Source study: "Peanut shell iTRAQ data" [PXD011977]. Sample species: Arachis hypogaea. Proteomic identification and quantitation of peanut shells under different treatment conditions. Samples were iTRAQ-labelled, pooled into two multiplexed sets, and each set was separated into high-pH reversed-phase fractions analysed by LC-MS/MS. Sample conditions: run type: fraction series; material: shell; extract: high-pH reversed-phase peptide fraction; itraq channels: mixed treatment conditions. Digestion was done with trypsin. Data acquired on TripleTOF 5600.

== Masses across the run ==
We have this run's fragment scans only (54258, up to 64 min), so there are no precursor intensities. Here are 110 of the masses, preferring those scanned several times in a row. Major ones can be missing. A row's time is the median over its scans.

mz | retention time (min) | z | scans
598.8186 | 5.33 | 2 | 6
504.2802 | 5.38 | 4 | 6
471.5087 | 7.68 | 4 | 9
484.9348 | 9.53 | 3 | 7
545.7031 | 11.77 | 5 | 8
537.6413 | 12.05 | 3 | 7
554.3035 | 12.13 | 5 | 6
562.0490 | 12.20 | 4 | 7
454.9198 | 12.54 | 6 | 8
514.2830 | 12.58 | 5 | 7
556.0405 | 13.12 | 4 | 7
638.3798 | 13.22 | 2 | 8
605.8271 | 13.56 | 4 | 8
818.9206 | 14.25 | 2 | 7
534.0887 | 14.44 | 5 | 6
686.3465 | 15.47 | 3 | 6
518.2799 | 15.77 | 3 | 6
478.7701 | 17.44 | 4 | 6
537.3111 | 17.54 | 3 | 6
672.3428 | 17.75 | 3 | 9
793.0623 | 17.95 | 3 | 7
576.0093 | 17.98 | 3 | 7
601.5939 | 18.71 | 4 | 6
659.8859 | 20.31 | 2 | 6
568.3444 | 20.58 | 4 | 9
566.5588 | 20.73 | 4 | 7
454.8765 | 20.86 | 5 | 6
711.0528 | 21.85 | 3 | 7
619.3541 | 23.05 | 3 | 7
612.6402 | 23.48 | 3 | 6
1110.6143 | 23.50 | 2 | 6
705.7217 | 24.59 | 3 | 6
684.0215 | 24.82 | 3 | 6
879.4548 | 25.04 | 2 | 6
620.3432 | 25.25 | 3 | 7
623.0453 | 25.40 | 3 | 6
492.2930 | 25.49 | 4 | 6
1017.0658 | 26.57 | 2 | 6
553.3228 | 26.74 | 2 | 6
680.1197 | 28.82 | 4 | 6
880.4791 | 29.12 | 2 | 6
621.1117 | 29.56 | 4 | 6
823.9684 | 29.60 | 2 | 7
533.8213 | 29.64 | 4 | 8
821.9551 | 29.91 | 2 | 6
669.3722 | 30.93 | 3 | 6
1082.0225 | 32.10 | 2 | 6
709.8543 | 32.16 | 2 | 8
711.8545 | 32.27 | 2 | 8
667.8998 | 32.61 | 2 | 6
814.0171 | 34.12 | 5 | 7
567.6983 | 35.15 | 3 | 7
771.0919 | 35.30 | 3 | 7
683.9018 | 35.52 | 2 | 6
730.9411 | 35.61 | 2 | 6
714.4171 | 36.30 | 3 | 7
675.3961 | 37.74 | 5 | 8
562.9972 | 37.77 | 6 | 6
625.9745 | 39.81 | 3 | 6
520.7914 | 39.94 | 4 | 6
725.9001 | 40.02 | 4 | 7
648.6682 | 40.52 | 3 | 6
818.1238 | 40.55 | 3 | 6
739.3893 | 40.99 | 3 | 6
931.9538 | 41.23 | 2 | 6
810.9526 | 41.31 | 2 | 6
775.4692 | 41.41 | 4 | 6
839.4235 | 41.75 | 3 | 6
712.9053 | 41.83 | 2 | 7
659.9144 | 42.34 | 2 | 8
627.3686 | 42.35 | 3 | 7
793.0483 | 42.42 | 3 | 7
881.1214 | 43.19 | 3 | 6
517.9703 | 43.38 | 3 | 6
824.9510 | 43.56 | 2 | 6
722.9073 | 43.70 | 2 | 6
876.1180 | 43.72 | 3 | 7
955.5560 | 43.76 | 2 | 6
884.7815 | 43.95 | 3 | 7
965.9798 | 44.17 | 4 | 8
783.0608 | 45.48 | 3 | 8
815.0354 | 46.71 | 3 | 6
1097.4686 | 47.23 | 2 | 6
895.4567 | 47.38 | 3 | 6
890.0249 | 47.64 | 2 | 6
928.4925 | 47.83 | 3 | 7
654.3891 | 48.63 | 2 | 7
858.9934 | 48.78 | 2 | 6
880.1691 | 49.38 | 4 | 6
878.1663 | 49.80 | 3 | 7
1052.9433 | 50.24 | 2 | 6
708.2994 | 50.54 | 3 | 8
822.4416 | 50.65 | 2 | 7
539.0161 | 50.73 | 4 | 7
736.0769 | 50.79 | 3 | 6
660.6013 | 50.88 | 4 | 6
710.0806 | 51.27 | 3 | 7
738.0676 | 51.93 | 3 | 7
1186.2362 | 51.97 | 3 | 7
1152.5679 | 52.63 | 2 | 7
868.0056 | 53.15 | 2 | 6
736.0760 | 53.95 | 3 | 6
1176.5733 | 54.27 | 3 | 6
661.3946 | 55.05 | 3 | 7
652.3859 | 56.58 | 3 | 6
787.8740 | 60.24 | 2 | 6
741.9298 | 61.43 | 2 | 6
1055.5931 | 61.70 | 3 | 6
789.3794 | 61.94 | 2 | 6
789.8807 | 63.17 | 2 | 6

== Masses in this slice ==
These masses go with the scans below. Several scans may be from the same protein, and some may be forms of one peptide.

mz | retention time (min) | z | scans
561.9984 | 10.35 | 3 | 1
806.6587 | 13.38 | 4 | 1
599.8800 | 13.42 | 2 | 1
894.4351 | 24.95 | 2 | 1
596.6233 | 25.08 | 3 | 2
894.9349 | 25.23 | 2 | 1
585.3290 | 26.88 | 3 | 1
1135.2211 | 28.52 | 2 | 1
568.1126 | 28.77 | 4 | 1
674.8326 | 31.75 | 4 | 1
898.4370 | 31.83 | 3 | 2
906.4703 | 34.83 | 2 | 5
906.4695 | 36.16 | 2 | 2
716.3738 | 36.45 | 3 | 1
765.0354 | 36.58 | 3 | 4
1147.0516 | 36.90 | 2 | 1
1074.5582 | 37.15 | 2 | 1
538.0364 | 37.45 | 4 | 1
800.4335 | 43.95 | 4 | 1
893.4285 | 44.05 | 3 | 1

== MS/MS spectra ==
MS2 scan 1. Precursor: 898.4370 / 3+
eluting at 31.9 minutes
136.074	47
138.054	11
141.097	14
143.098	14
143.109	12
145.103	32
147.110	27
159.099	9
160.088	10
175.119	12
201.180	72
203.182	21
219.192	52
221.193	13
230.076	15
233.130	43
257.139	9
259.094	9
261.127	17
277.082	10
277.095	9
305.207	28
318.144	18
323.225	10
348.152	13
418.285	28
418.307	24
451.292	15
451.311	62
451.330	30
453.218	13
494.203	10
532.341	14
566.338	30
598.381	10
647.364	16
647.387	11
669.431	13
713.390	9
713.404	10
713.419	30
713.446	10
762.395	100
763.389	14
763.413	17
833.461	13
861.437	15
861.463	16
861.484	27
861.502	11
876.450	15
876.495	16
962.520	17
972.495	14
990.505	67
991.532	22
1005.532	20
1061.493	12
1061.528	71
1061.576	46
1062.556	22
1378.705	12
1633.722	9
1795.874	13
Assignment: [+304.2054]-INDDVEAPYGYM[+15.9949]EYFDK[+304.2054]
ID confidence: low
Competing matches: [+304.2054]-LNDDVEAPYGYM[+15.9949]EYFDK[+304.2054] (low)
The sequence fits with Ile and with Leu.
Source protein: Bet v I/Major latex protein domain-containing protein (Ahy_A08g040423, A0A445BZH7)
Ion assignments (top candidate):
* 762.395 = b4
* 1061.528 = b7
* 990.505 = b6
* 451.311 = y1
* 136.074 = immonium Y
* 713.419 = y3
* 566.338 = y2
* 1005.532 = y5
* 318.144 = int(PYG)
* 647.364 = b3
* 861.463 = b5
* 532.341 = b2
* 972.495 = b6-H2O
* 1378.705 = b10

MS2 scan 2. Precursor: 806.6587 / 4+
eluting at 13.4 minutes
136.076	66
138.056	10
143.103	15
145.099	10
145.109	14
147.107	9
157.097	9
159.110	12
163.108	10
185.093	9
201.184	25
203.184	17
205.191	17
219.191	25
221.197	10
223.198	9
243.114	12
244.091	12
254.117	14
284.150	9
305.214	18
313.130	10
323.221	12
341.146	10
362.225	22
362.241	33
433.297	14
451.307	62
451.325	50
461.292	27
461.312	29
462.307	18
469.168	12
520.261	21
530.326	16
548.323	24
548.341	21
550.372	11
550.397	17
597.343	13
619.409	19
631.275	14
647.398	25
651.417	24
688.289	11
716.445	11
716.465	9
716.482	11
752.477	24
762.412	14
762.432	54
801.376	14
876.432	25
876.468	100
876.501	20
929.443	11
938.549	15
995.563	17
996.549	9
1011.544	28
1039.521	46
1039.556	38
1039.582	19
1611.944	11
Assignment: [+304.2054]-GVSVDNYPSSSSGQGLQSSSGGETTVK[+304.2054]
ID confidence: fairly high
Competing matches: none
Source protein: Ubiquitin-like domain-containing protein (Ahy_A06g026163, A0A445CJJ2)
Ion assignments:
* 876.468 = b6
* 136.076 = immonium Y
* 762.432 = b5
* 451.325 = y1
* 1039.521 = b7
* 362.241 = b1
* 1011.544 = a7
* 647.398 = b4
* 752.477 = y4
* 548.341 = b3
* 619.409 = a4
* 305.214 = tag ion
* 550.397 = y2
* 995.563 = y7
* 530.326 = b3-H2O
* 938.549 = y6
* 244.091 = int(GGE)

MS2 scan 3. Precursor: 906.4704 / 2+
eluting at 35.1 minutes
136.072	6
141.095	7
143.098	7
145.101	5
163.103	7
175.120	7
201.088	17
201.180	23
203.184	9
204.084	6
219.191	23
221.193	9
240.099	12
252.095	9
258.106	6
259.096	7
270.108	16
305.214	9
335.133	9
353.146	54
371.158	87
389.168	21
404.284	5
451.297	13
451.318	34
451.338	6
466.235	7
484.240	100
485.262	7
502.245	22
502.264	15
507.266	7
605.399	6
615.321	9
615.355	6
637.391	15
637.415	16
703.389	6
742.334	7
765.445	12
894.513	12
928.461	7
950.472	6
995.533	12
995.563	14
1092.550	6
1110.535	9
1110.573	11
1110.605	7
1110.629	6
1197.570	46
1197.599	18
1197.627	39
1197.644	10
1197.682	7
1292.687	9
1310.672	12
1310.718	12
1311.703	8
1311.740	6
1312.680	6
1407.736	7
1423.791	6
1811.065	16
Assignment: [+42.0106]-ASSTLISDTEQWK[+304.2054]
ID confidence: high
Competing matches: none
Source protein: Glucose-6-phosphate isomerase (Ahy_B10g105390, A0A444X813)
Ion assignments:
* 484.240 = b5-H2O
* 371.158 = b4-H2O
* 451.318 = y1
* 502.245 = b5
* 389.168 = b4
* 1197.599 = y7
* 201.088 = b2
* 270.108 = b3-H2O
* 637.391 = y2
* 765.445 = y3
* 240.099 = int(EQ-H2O)
* 995.533 = y5
* 1310.672 = y8
* 894.513 = y4
* 1110.573 = y6
* 1292.687 = y8-H2O
* 305.214 = tag ion
* 1092.550 = y6-H2O
* 703.389 = y9-H2O²⁺
* 258.106 = int(EQ)
* 1423.791 = y9

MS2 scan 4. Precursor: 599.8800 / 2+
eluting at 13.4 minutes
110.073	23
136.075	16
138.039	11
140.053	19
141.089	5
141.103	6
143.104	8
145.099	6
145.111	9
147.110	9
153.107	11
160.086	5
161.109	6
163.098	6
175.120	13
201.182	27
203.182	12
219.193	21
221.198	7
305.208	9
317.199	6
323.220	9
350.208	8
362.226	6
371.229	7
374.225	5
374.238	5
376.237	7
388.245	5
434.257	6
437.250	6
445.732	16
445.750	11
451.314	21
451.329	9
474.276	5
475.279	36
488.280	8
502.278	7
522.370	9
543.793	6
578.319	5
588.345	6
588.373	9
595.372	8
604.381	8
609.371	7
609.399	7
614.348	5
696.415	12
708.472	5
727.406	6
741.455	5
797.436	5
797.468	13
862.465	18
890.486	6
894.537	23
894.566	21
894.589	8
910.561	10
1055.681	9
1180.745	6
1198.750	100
Assignment: [+304.2054]-SVLHVALR
ID confidence: fairly high
Competing matches: none
Source protein: Glucose-6-phosphate isomerase (Ahy_B10g105390, A0A444X813)
Ion assignments:
* 1198.750 = p
* 110.073 = immonium H
* 175.120 = y1
* 595.372 = y5
* 371.229 = b4²⁺
* 362.226 = b4-H2O²⁺
* 741.455 = b4

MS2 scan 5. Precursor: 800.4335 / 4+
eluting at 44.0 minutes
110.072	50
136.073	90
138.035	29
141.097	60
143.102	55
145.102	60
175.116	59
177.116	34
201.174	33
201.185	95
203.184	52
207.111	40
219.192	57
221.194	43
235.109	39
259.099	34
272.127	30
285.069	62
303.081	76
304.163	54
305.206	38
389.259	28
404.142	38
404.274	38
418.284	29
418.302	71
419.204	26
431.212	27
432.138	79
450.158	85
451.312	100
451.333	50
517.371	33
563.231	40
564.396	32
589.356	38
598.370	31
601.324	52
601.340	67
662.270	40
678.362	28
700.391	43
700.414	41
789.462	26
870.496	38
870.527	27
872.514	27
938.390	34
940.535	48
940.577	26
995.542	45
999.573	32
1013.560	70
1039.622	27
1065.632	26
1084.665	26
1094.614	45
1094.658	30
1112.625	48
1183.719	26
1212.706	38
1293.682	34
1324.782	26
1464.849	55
Assignment: [+304.2054]-VGQISHSVVLGTFNVGDQGEGIVPDLTR
ID confidence: fairly high
Competing matches: none
Source protein: Ubiquitin-like domain-containing protein (Ahy_A06g026163, A0A445CJJ2)
Ion assignments:
* 1013.560 = b7
* 175.116 = y1
* 601.324 = y5
* 110.072 = immonium H
* 1112.625 = b8
* 1094.614 = b8-H2O
* 995.542 = b7-H2O
* 700.391 = y6
* 870.496 = y8
* 589.356 = b3
* 404.274 = b1
* 789.462 = b5
* 1324.782 = b10

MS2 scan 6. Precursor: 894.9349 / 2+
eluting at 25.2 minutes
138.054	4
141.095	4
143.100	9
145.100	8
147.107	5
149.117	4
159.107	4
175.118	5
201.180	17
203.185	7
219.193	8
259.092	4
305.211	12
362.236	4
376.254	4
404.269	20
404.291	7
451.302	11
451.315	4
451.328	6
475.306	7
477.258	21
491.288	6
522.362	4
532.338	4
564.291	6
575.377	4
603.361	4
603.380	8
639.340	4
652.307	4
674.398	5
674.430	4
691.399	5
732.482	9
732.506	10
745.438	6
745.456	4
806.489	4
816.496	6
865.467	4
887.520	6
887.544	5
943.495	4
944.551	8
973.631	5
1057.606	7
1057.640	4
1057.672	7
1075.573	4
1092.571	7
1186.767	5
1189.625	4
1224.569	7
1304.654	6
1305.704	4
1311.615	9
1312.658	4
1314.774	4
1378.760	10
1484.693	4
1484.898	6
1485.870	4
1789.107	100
Assignment: [+304.2054]-GDSPEMVEYIGMR selected as M+1
ID confidence: medium
Competing matches: none
Source protein: NADH:ubiquinone oxidoreductase intermediate-associated protein 30 domain-containing protein (Ahy_B10g106561, A0A444XBU1), if the peptide is right
Ion assignments:
* 477.258 = b2
* 305.211 = tag ion
* 1311.615 = y11
* 1224.569 = y10
* 564.291 = b3
* 175.118 = y1
* 362.236 = b1

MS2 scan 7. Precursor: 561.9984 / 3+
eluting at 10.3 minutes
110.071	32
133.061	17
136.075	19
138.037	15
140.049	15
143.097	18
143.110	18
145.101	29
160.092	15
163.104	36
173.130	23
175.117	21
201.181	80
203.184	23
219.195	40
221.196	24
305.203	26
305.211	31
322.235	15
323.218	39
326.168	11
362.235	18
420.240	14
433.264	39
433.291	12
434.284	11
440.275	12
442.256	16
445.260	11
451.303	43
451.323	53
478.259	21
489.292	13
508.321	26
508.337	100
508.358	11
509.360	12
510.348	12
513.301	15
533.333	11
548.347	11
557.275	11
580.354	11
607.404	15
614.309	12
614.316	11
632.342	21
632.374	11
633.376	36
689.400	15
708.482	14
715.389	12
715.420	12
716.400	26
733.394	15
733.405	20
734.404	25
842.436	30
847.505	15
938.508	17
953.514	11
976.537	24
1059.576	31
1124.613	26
Assignment: [+304.2054]-QQATLETVGK[+304.2054] selected as M+1
ID confidence: high
Competing matches: none
Source protein: Glucose-6-phosphate isomerase (Ahy_B10g105390, A0A444X813)
Ion assignments:
* 508.337 = y2
* 451.323 = y1
* 433.264 = b1
* 633.376 = b3 M+1
* 1059.576 = b7-NH3
* 305.211 = tag ion
* 716.400 = b4-NH3
* 734.404 = b4 M+1
* 733.405 = b4
* 607.404 = y3
* 715.389 = b4-H2O
* 434.284 = y1-NH3
* 632.374 = b3
* 533.333 = a2

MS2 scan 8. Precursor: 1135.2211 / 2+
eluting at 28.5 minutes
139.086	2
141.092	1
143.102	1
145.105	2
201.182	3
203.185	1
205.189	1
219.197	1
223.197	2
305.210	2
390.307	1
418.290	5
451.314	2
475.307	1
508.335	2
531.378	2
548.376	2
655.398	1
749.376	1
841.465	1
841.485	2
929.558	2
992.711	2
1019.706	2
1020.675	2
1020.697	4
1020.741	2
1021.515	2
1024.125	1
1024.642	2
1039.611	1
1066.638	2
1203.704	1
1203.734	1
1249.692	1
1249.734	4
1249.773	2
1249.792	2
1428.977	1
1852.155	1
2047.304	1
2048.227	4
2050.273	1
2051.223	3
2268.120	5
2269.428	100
Assignment: [+304.2054]-ILGK[+304.2054]PIVVGEFGK[+304.2054]
ID confidence: fairly high
Competing matches: none
Source protein: mannan endo-1,4-beta-mannosidase (Ahy_A06g027237, A0A445CN38)
Ion assignments:
* 2269.428 = p
* 418.290 = b1
* 1249.734 = y9
* 1020.697 = b4
* 451.314 = y1
* 531.378 = b2
* 305.210 = tag ion
* 508.335 = y2
* 841.465 = y5
* 1852.155 = y12
* 1039.611 = y7
* 1428.977 = b8
* 655.398 = y3

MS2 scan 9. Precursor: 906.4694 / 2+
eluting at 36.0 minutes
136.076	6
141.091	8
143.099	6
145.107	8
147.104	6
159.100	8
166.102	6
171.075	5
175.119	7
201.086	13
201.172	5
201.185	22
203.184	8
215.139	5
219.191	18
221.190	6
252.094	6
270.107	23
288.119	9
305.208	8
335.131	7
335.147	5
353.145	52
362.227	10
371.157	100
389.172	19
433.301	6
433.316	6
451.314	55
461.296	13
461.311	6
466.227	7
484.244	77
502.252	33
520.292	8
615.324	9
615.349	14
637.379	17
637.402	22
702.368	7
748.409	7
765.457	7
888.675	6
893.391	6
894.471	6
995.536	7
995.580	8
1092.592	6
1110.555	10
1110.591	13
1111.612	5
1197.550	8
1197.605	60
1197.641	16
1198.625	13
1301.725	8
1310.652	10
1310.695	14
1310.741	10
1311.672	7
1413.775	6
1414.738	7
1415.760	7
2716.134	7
The same precursor as scan 3. Recurring here: scan 3's b5, y1, y2, y3, y5, y6, y7 and y8.
Assignment: [+42.0106]-ASSTLISDTEQWK[+304.2054]
ID confidence: high
Competing matches: none
Source protein: Glucose-6-phosphate isomerase (Ahy_B10g105390, A0A444X813)
Ion assignments:
* 371.157 = b4-H2O
* 484.244 = b5-H2O
* 1197.605 = y7
* 451.314 = y1
* 502.252 = b5
* 270.107 = b3-H2O
* 637.402 = y2
* 389.172 = b4
* 1310.695 = y8
* 201.086 = b2
* 1110.591 = y6
* 615.324 = b6
* 288.119 = b3
* 765.457 = y3
* 995.536 = y5
* 702.368 = b7
* 215.139 = int(TL)

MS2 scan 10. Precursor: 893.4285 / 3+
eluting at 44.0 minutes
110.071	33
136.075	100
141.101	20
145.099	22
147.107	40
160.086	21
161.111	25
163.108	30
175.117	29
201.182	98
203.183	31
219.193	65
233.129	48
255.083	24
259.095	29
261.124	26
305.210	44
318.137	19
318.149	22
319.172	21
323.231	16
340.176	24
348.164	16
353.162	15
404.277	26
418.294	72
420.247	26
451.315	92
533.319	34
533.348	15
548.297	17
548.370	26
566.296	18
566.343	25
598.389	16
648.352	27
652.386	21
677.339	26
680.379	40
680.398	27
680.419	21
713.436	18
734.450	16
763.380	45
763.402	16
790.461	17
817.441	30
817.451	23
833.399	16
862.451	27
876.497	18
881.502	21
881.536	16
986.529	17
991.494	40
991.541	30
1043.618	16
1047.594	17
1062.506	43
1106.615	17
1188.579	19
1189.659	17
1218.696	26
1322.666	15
Assignment: [+304.2054]-IN[+0.9840]DDVEAPYGYMEYFDK[+304.2054]
ID confidence: low
Competing matches: [+304.2054]-LN[+0.9840]DDVEAPYGYMEYFDK[+304.2054] (low)
The sequence fits with Ile and with Leu.
Source protein: Bet v I/Major latex protein domain-containing protein (Ahy_A08g040423, A0A445BZH7)
Ion assignments (top candidate):
* 136.075 = immonium Y
* 451.315 = y1
* 418.294 = b1
* 763.380 = b4
* 305.210 = tag ion
* 1062.506 = b7
* 991.494 = b6
* 533.319 = b2
* 862.451 = b5
* 648.352 = b3
* 566.343 = y2
* 1322.666 = b9

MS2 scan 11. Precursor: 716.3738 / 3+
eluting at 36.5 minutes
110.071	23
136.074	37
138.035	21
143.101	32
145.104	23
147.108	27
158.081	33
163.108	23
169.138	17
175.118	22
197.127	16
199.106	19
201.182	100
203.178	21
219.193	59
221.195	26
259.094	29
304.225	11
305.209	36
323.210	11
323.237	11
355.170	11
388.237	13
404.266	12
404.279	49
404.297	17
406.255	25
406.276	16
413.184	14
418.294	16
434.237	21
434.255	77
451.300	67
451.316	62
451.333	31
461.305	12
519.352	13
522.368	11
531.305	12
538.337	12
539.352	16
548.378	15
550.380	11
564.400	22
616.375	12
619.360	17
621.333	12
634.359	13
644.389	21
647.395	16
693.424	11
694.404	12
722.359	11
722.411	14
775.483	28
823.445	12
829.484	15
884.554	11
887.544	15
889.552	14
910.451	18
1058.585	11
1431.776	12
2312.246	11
Assignment: [+304.2054]-EPIQGFNFSTTTMLTR
ID confidence: fairly high
Competing matches: none
Source protein: Glucose-6-phosphate isomerase (Ahy_B10g105390, A0A444X813)
Ion assignments:
* 434.255 = b1
* 305.209 = tag ion
* 406.255 = a1
* 175.118 = y1
* 644.389 = b3
* 910.451 = y8
* 829.484 = b5
* 531.305 = b2
* 823.445 = y7
* 621.333 = y5

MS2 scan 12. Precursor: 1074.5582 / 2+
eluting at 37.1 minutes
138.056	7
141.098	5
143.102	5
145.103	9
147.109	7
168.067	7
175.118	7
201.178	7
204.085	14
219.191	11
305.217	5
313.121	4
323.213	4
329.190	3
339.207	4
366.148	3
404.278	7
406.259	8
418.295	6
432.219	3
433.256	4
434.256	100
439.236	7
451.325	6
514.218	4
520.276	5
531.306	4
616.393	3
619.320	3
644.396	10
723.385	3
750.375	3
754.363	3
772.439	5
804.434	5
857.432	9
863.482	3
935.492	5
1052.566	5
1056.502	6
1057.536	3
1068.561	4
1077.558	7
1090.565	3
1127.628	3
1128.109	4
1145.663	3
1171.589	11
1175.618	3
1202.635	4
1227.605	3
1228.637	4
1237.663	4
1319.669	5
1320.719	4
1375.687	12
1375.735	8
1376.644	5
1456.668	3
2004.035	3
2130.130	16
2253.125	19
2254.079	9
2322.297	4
Assignment: [+304.2054]-EPIQGFNFSTTTMLTR selected as M+1
ID confidence: high
Competing matches: none
Source protein: Glucose-6-phosphate isomerase (Ahy_B10g105390, A0A444X813)
Ion assignments:
* 434.256 = b1
* 1375.687 = y12
* 1171.589 = y10
* 644.396 = b3
* 857.432 = y15²⁺
* 406.259 = a1
* 175.118 = y1
* 772.439 = b4
* 520.276 = y9-H2O²⁺
* 531.306 = b2
* 1237.663 = b8
* 616.393 = a3
* 1057.536 = y9
* 1090.565 = b7

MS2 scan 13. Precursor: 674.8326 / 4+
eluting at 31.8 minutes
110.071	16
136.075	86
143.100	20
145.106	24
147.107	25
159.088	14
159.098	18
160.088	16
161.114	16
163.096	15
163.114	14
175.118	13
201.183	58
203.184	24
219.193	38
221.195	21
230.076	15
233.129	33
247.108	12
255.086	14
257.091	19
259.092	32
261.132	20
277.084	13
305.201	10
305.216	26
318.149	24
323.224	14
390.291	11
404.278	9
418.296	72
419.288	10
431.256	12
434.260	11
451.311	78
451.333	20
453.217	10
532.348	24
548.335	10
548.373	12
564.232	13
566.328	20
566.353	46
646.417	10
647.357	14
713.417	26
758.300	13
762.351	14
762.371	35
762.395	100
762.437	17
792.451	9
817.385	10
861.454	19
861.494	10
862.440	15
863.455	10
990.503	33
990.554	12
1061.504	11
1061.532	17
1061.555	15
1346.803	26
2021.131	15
Assignment: [+304.2054]-INDDVEAPYGYM[+15.9949]EYFDK[+304.2054] selected as M+3
ID confidence: low
Competing matches: [+304.2054]-LNDDVEAPYGYM[+15.9949]EYFDK[+304.2054] selected as M+3 (low)
The sequence fits with Ile and with Leu.
Source protein: Bet v I/Major latex protein domain-containing protein (Ahy_A08g040423, A0A445BZH7)
Ion assignments (top candidate):
* 762.395 = b4
* 136.075 = immonium Y
* 451.311 = y1
* 418.296 = b1
* 566.353 = y2
* 990.503 = b6
* 713.417 = y3
* 532.348 = b2
* 861.454 = b5
* 1061.532 = b7
* 647.357 = b3
* 548.335 = y2-H2O

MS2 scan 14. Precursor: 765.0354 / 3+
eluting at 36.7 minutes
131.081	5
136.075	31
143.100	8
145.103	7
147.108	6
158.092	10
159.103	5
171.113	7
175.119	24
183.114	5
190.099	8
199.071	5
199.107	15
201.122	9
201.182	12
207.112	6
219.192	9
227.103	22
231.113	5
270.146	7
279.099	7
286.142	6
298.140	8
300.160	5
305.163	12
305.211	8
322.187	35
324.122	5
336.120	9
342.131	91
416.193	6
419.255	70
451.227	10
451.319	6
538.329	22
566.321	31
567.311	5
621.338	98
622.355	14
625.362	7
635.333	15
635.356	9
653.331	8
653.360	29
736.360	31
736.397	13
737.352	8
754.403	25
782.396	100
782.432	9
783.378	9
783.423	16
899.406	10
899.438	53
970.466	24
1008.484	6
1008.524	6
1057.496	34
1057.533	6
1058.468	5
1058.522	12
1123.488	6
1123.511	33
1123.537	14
Assignment: [+304.2054]-NFSEPEDLSAYDGLEFR
ID confidence: high
Competing matches: none
Source protein: NADH:ubiquinone oxidoreductase intermediate-associated protein 30 domain-containing protein (Ahy_B10g106561, A0A444XBU1)
Ion assignments:
* 782.396 = b4
* 621.338 = y5
* 342.131 = int(PED)
* 419.255 = b1
* 899.438 = y7
* 322.187 = y2
* 1057.496 = y9
* 1123.511 = b7
* 136.075 = immonium Y
* 566.321 = b2
* 736.360 = y6
* 653.360 = b3
* 754.403 = a4
* 175.119 = y1
* 970.466 = y8
* 538.329 = a2
* 227.103 = int(EP)
* 199.107 = int(EP-CO)
* 305.163 = y2-NH3
* 451.227 = y3
* 158.092 = y1-NH3
* 201.122 = int(LS)
* 635.356 = b3-H2O
* 336.120 = int(YDG)
* 305.211 = tag ion
* 279.099 = int(YD)
* 171.113 = int(GL)
* 625.362 = a3
* 1008.484 = b6
* 286.142 = int(DGL)
* 183.114 = int(LS-H2O)

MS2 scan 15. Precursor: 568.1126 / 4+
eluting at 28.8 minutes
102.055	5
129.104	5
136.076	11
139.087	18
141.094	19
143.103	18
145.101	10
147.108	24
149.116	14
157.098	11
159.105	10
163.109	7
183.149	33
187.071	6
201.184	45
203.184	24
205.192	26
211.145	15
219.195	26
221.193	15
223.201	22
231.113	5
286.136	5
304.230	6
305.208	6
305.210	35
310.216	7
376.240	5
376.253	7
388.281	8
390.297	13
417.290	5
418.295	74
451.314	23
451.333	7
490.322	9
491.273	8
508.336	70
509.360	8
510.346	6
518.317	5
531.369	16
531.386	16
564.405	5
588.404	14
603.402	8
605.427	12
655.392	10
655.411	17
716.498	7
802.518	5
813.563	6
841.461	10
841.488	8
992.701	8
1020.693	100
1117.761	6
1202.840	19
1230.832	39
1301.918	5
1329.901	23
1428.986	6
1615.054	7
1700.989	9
Same neutral mass as scan 8, in a different charge state and at about the same time. The peaks in common include scan 8's b1, b2, b4, b8, y1, y2, y3 and y5.
Assignment: [+304.2054]-ILGK[+304.2054]PIVVGEFGK[+304.2054]
ID confidence: high
Competing matches: none
Source protein: mannan endo-1,4-beta-mannosidase (Ahy_A06g027237, A0A445CN38)
Ion assignments:
* 1020.693 = b4
* 418.295 = b1
* 508.336 = y2
* 1230.832 = b6
* 305.210 = tag ion
* 1329.901 = b7
* 451.314 = y1
* 1202.840 = a6
* 655.411 = y3
* 531.386 = b2
* 588.404 = b3
* 390.297 = a1
* 841.461 = y5
* 992.701 = a4
* 1615.054 = b10
* 187.071 = int(GE)
* 1117.761 = b5
* 1428.986 = b8
* 102.055 = immonium E

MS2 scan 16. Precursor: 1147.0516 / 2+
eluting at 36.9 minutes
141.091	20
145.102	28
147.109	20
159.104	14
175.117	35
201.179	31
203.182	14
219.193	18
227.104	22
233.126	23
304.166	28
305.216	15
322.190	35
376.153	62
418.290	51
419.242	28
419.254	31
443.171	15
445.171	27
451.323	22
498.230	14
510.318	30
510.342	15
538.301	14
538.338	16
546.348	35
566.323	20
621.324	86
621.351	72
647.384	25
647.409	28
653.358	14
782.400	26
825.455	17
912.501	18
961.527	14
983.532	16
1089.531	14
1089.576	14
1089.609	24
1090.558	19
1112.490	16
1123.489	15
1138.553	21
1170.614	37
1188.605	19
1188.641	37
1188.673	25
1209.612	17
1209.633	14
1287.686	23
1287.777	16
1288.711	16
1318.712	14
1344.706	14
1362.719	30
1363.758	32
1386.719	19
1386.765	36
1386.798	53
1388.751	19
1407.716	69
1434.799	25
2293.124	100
Same neutral mass as scan 14, in a different charge state and at about the same time. Shared peaks include scan 14's b1, b2, b3, b4, y1, y2 and y5.
Assignment: [+304.2054]-NFSEPEDLSAYDGLEFR
ID confidence: fairly high
Competing matches: none
Source protein: NADH:ubiquinone oxidoreductase intermediate-associated protein 30 domain-containing protein (Ahy_B10g106561, A0A444XBU1)
Ion assignments:
* 621.324 = y5
* 175.117 = y1
* 322.190 = y2
* 419.254 = b1
* 782.400 = b4
* 1138.553 = p-NH3²⁺
* 566.323 = b2
* 538.338 = a2
* 653.358 = b3

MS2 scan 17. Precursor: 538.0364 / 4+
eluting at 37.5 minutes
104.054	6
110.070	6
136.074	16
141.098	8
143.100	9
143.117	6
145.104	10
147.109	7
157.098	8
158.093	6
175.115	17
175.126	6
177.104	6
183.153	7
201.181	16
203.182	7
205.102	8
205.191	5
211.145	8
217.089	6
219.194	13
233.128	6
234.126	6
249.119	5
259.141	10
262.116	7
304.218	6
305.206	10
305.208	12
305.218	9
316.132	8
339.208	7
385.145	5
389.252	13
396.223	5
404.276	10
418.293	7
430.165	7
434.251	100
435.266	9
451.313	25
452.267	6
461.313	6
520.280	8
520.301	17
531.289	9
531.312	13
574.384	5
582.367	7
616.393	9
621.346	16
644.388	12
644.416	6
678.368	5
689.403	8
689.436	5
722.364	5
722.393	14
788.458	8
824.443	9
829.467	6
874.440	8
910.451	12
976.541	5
Assignment: [+304.2054]-EPIQGFNFSTTTMLTR selected as M+2
ID confidence: fairly high
Competing matches: none
Source protein: Glucose-6-phosphate isomerase (Ahy_B10g105390, A0A444X813)
Ion assignments:
* 434.251 = b1
* 520.301 = y4
* 621.346 = y5
* 722.393 = y6
* 531.312 = b2
* 389.252 = y3
* 910.451 = y8
* 644.388 = b3
* 259.141 = y2-NH3
* 616.393 = a3
* 158.093 = y1-NH3
* 104.054 = immonium M
* 829.467 = b5
* 396.223 = int(PIQG)
* 976.541 = b6

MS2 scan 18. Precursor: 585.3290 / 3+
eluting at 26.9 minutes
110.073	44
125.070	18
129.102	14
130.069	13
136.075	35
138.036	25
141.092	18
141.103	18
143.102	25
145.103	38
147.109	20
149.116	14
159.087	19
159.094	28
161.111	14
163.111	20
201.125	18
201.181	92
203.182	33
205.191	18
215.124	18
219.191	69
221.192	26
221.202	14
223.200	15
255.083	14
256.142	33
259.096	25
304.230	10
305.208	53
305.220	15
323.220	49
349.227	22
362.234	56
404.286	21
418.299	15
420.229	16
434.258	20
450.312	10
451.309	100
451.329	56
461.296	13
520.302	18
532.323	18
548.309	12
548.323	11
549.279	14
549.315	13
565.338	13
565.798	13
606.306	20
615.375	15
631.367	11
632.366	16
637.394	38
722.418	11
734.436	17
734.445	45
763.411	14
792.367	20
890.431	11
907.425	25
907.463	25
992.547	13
Assignment: [+304.2054]-GWTNSGLPWK[+304.2054]
ID confidence: fairly high
Competing matches: none
Source protein: Rhodanese domain-containing protein (Ahy_A08g041076, A0A445C1K3)
Ion assignments:
* 362.234 = b1
* 734.445 = y3
* 637.394 = y2
* 159.094 = immonium W
* 907.463 = b6
* 763.411 = b4
* 548.309 = b2
* 890.431 = b6-NH3

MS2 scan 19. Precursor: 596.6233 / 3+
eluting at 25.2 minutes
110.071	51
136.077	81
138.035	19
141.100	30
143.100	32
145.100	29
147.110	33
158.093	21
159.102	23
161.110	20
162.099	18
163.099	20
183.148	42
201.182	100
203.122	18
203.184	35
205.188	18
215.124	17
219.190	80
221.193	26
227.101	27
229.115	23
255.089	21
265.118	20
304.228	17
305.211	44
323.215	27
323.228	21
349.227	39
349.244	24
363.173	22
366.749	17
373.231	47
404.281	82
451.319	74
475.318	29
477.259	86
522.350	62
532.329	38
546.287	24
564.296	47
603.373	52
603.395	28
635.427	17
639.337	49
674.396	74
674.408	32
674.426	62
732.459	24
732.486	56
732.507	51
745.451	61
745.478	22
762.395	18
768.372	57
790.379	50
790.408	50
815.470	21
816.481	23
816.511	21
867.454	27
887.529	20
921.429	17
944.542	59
Assignment: [+304.2054]-GDSPEMVEYIGMR
ID confidence: high
Competing matches: none
Source protein: NADH:ubiquinone oxidoreductase intermediate-associated protein 30 domain-containing protein (Ahy_B10g106561, A0A444XBU1)
Ion assignments:
* 477.259 = b2
* 136.077 = immonium Y
* 768.372 = y6
* 790.379 = b5
* 639.337 = y5
* 564.296 = b3
* 305.211 = tag ion
* 867.454 = y7
* 546.287 = b3-H2O
* 158.093 = y1-NH3
* 762.395 = a5
* 921.429 = b6

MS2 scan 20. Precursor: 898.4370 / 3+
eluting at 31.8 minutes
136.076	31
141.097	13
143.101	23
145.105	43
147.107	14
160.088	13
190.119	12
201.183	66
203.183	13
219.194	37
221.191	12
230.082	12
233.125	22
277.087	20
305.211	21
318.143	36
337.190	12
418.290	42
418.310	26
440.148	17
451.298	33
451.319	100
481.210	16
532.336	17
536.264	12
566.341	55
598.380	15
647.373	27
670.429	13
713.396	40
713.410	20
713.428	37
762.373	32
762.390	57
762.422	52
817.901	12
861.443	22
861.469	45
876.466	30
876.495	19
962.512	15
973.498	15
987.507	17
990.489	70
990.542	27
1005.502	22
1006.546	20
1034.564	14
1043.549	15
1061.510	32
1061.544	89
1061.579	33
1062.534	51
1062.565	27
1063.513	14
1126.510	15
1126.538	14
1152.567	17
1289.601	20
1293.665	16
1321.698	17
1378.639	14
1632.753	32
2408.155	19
Assignment: [+304.2054]-INDDVEAPYGYM[+15.9949]EYFDK[+304.2054]
ID confidence: low
Competing matches: [+304.2054]-LNDDVEAPYGYM[+15.9949]EYFDK[+304.2054] (low)
The sequence fits with Ile and with Leu.
Source protein: Bet v I/Major latex protein domain-containing protein (Ahy_A08g040423, A0A445BZH7)
Ion assignments (top candidate):
* 451.319 = y1
* 1061.544 = b7
* 990.489 = b6
* 762.390 = b4
* 566.341 = y2
* 861.469 = b5
* 418.290 = b1
* 318.143 = int(PYG)
* 1632.753 = y10
* 136.076 = immonium Y
* 876.466 = y4
* 647.373 = b3
* 1005.502 = y5
* 305.211 = tag ion
* 713.410 = y3
* 532.336 = b2
* 987.507 = y5-H2O
* 1152.567 = y6
* 440.148 = int(YM[+15.9949]E)
* 1043.549 = b7-H2O

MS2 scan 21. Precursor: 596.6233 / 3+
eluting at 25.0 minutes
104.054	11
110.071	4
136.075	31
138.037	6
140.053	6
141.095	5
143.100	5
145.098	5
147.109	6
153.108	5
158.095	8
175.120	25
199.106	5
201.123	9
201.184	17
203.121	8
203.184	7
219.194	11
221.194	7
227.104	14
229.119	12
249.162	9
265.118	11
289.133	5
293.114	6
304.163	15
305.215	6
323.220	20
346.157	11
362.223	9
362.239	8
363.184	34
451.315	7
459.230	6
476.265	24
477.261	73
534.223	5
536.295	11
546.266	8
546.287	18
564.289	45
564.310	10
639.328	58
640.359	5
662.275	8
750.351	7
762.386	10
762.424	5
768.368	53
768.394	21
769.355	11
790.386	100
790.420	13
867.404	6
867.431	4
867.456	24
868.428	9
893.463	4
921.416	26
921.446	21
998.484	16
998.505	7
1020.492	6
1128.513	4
Same precursor as scan 19 and at about the same time. The peaks in common include scan 19's b2, b3, b5, b6, y5 and y6.
Assignment: [+304.2054]-GDSPEMVEYIGMR
ID confidence: high
Competing matches: none
Source protein: NADH:ubiquinone oxidoreductase intermediate-associated protein 30 domain-containing protein (Ahy_B10g106561, A0A444XBU1)
Ion assignments:
* 790.386 = b5
* 477.261 = b2
* 639.328 = y5
* 768.368 = y6
* 564.289 = b3
* 363.184 = y3
* 136.075 = immonium Y
* 921.416 = b6
* 175.120 = y1
* 476.265 = y4
* 546.287 = b3-H2O
* 998.484 = y8
* 227.104 = int(PE)
* 229.119 = int(VE)
* 104.054 = immonium M
* 346.157 = y3-NH3
* 536.295 = a3
* 265.118 = int(EY-CO)
* 201.123 = int(VE-CO)
* 158.095 = y1-NH3
* 362.239 = b1
* 750.351 = y6-H2O
* 305.215 = tag ion
* 293.114 = int(EY)
* 459.230 = y4-NH3
* 1020.492 = b7
* 289.133 = y2-NH3
* 199.106 = int(PE-CO)
* 867.431 = y7

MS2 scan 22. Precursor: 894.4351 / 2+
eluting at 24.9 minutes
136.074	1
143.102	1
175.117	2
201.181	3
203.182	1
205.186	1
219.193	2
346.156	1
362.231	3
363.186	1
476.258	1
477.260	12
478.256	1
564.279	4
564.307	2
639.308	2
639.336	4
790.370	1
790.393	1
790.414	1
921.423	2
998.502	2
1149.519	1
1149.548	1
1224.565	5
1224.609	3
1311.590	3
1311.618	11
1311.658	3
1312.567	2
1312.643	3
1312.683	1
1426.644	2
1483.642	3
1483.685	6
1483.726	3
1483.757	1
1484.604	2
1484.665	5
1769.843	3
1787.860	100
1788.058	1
Same neutral mass as scan 19, at another charge and at about the same time. Shared peaks include that scan's b2, b5, b6 and y5.
Assignment: [+304.2054]-GDSPEMVEYIGMR
ID confidence: high
Competing matches: none
Source protein: NADH:ubiquinone oxidoreductase intermediate-associated protein 30 domain-containing protein (Ahy_B10g106561, A0A444XBU1)
Ion assignments:
* 1787.860 = p
* 477.260 = b2
* 1311.618 = y11
* 1224.565 = y10
* 639.336 = y5
* 362.231 = b1
* 175.117 = y1
* 1426.644 = y12
* 921.423 = b6
* 363.186 = y3
* 1149.548 = b8
* 346.156 = y3-NH3
* 790.393 = b5
* 476.258 = y4
* 136.074 = immonium Y

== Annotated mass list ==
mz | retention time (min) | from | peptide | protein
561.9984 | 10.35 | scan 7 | [+304.2054]-QQATLETVGK[+304.2054] selected as M+1 | Glucose-6-phosphate isomerase (A0A444X813)
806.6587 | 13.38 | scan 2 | [+304.2054]-GVSVDNYPSSSSGQGLQSSSGGETTVK[+304.2054] | Ubiquitin-like domain-containing protein (A0A445CJJ2)
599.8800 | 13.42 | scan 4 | [+304.2054]-SVLHVALR | Glucose-6-phosphate isomerase (A0A444X813)
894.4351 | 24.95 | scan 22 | [+304.2054]-GDSPEMVEYIGMR | NADH:ubiquinone oxidoreductase intermediate-associated protein 30 domain-containing protein (A0A444XBU1)
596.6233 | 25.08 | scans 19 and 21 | [+304.2054]-GDSPEMVEYIGMR | NADH:ubiquinone oxidoreductase intermediate-associated protein 30 domain-containing protein (A0A444XBU1)
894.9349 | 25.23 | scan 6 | [+304.2054]-GDSPEMVEYIGMR selected as M+1 (uncertain) | NADH:ubiquinone oxidoreductase intermediate-associated protein 30 domain-containing protein (A0A444XBU1), if the peptide is right
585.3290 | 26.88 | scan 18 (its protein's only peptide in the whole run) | [+304.2054]-GWTNSGLPWK[+304.2054] | Rhodanese domain-containing protein (A0A445C1K3) (rests on one peptide)
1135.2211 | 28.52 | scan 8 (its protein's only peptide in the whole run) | [+304.2054]-ILGK[+304.2054]PIVVGEFGK[+304.2054] | mannan endo-1,4-beta-mannosidase (A0A445CN38) (rests on one peptide)
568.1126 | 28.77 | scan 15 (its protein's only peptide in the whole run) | [+304.2054]-ILGK[+304.2054]PIVVGEFGK[+304.2054] | mannan endo-1,4-beta-mannosidase (A0A445CN38) (rests on one peptide)
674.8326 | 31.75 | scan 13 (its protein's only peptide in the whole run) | [+304.2054]-INDDVEAPYGYM[+15.9949]EYFDK[+304.2054] selected as M+3 (I or L uncertain) | Bet v I/Major latex protein domain-containing protein (A0A445BZH7) (rests on one peptide)
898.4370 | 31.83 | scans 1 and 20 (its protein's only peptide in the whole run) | [+304.2054]-INDDVEAPYGYM[+15.9949]EYFDK[+304.2054] (I or L uncertain) | Bet v I/Major latex protein domain-containing protein (A0A445BZH7) (rests on one peptide)
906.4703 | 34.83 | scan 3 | [+42.0106]-ASSTLISDTEQWK[+304.2054] | Glucose-6-phosphate isomerase (A0A444X813)
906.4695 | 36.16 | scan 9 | [+42.0106]-ASSTLISDTEQWK[+304.2054] | Glucose-6-phosphate isomerase (A0A444X813)
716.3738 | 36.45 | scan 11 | [+304.2054]-EPIQGFNFSTTTMLTR | Glucose-6-phosphate isomerase (A0A444X813)
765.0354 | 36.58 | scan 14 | [+304.2054]-NFSEPEDLSAYDGLEFR | NADH:ubiquinone oxidoreductase intermediate-associated protein 30 domain-containing protein (A0A444XBU1)
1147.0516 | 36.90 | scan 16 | [+304.2054]-NFSEPEDLSAYDGLEFR | NADH:ubiquinone oxidoreductase intermediate-associated protein 30 domain-containing protein (A0A444XBU1)
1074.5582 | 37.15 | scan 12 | [+304.2054]-EPIQGFNFSTTTMLTR selected as M+1 | Glucose-6-phosphate isomerase (A0A444X813)
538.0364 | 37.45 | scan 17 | [+304.2054]-EPIQGFNFSTTTMLTR selected as M+2 | Glucose-6-phosphate isomerase (A0A444X813)
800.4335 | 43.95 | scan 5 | [+304.2054]-VGQISHSVVLGTFNVGDQGEGIVPDLTR | Ubiquitin-like domain-containing protein (A0A445CJJ2)
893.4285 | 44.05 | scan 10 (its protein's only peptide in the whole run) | [+304.2054]-IN[+0.9840]DDVEAPYGYMEYFDK[+304.2054] (I or L uncertain) | Bet v I/Major latex protein domain-containing protein (A0A445BZH7) (rests on one peptide)

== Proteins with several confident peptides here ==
- Scans 2 and 5: 2 peptides of Ubiquitin-like domain-containing protein (Ahy_A06g026163, A0A445CJJ2). These scans cover residues 127-154 and 596-622 of its 923 residues.
- Scans 3, 4, 7, 9, 11, 12 and 17: 4 peptides of Glucose-6-phosphate isomerase (Ahy_B10g105390, A0A444X813). These scans cover residues 2-14, 55-64, 94-101 and 534-549 of its 568 residues.
- Scans 14, 16, 19, 21 and 22: 2 peptides of NADH:ubiquinone oxidoreductase intermediate-associated protein 30 domain-containing protein (Ahy_B10g106561, A0A444XBU1). These scans cover residues 220-232 and 325-341 of its 414 residues. Scan 6 may belong here too.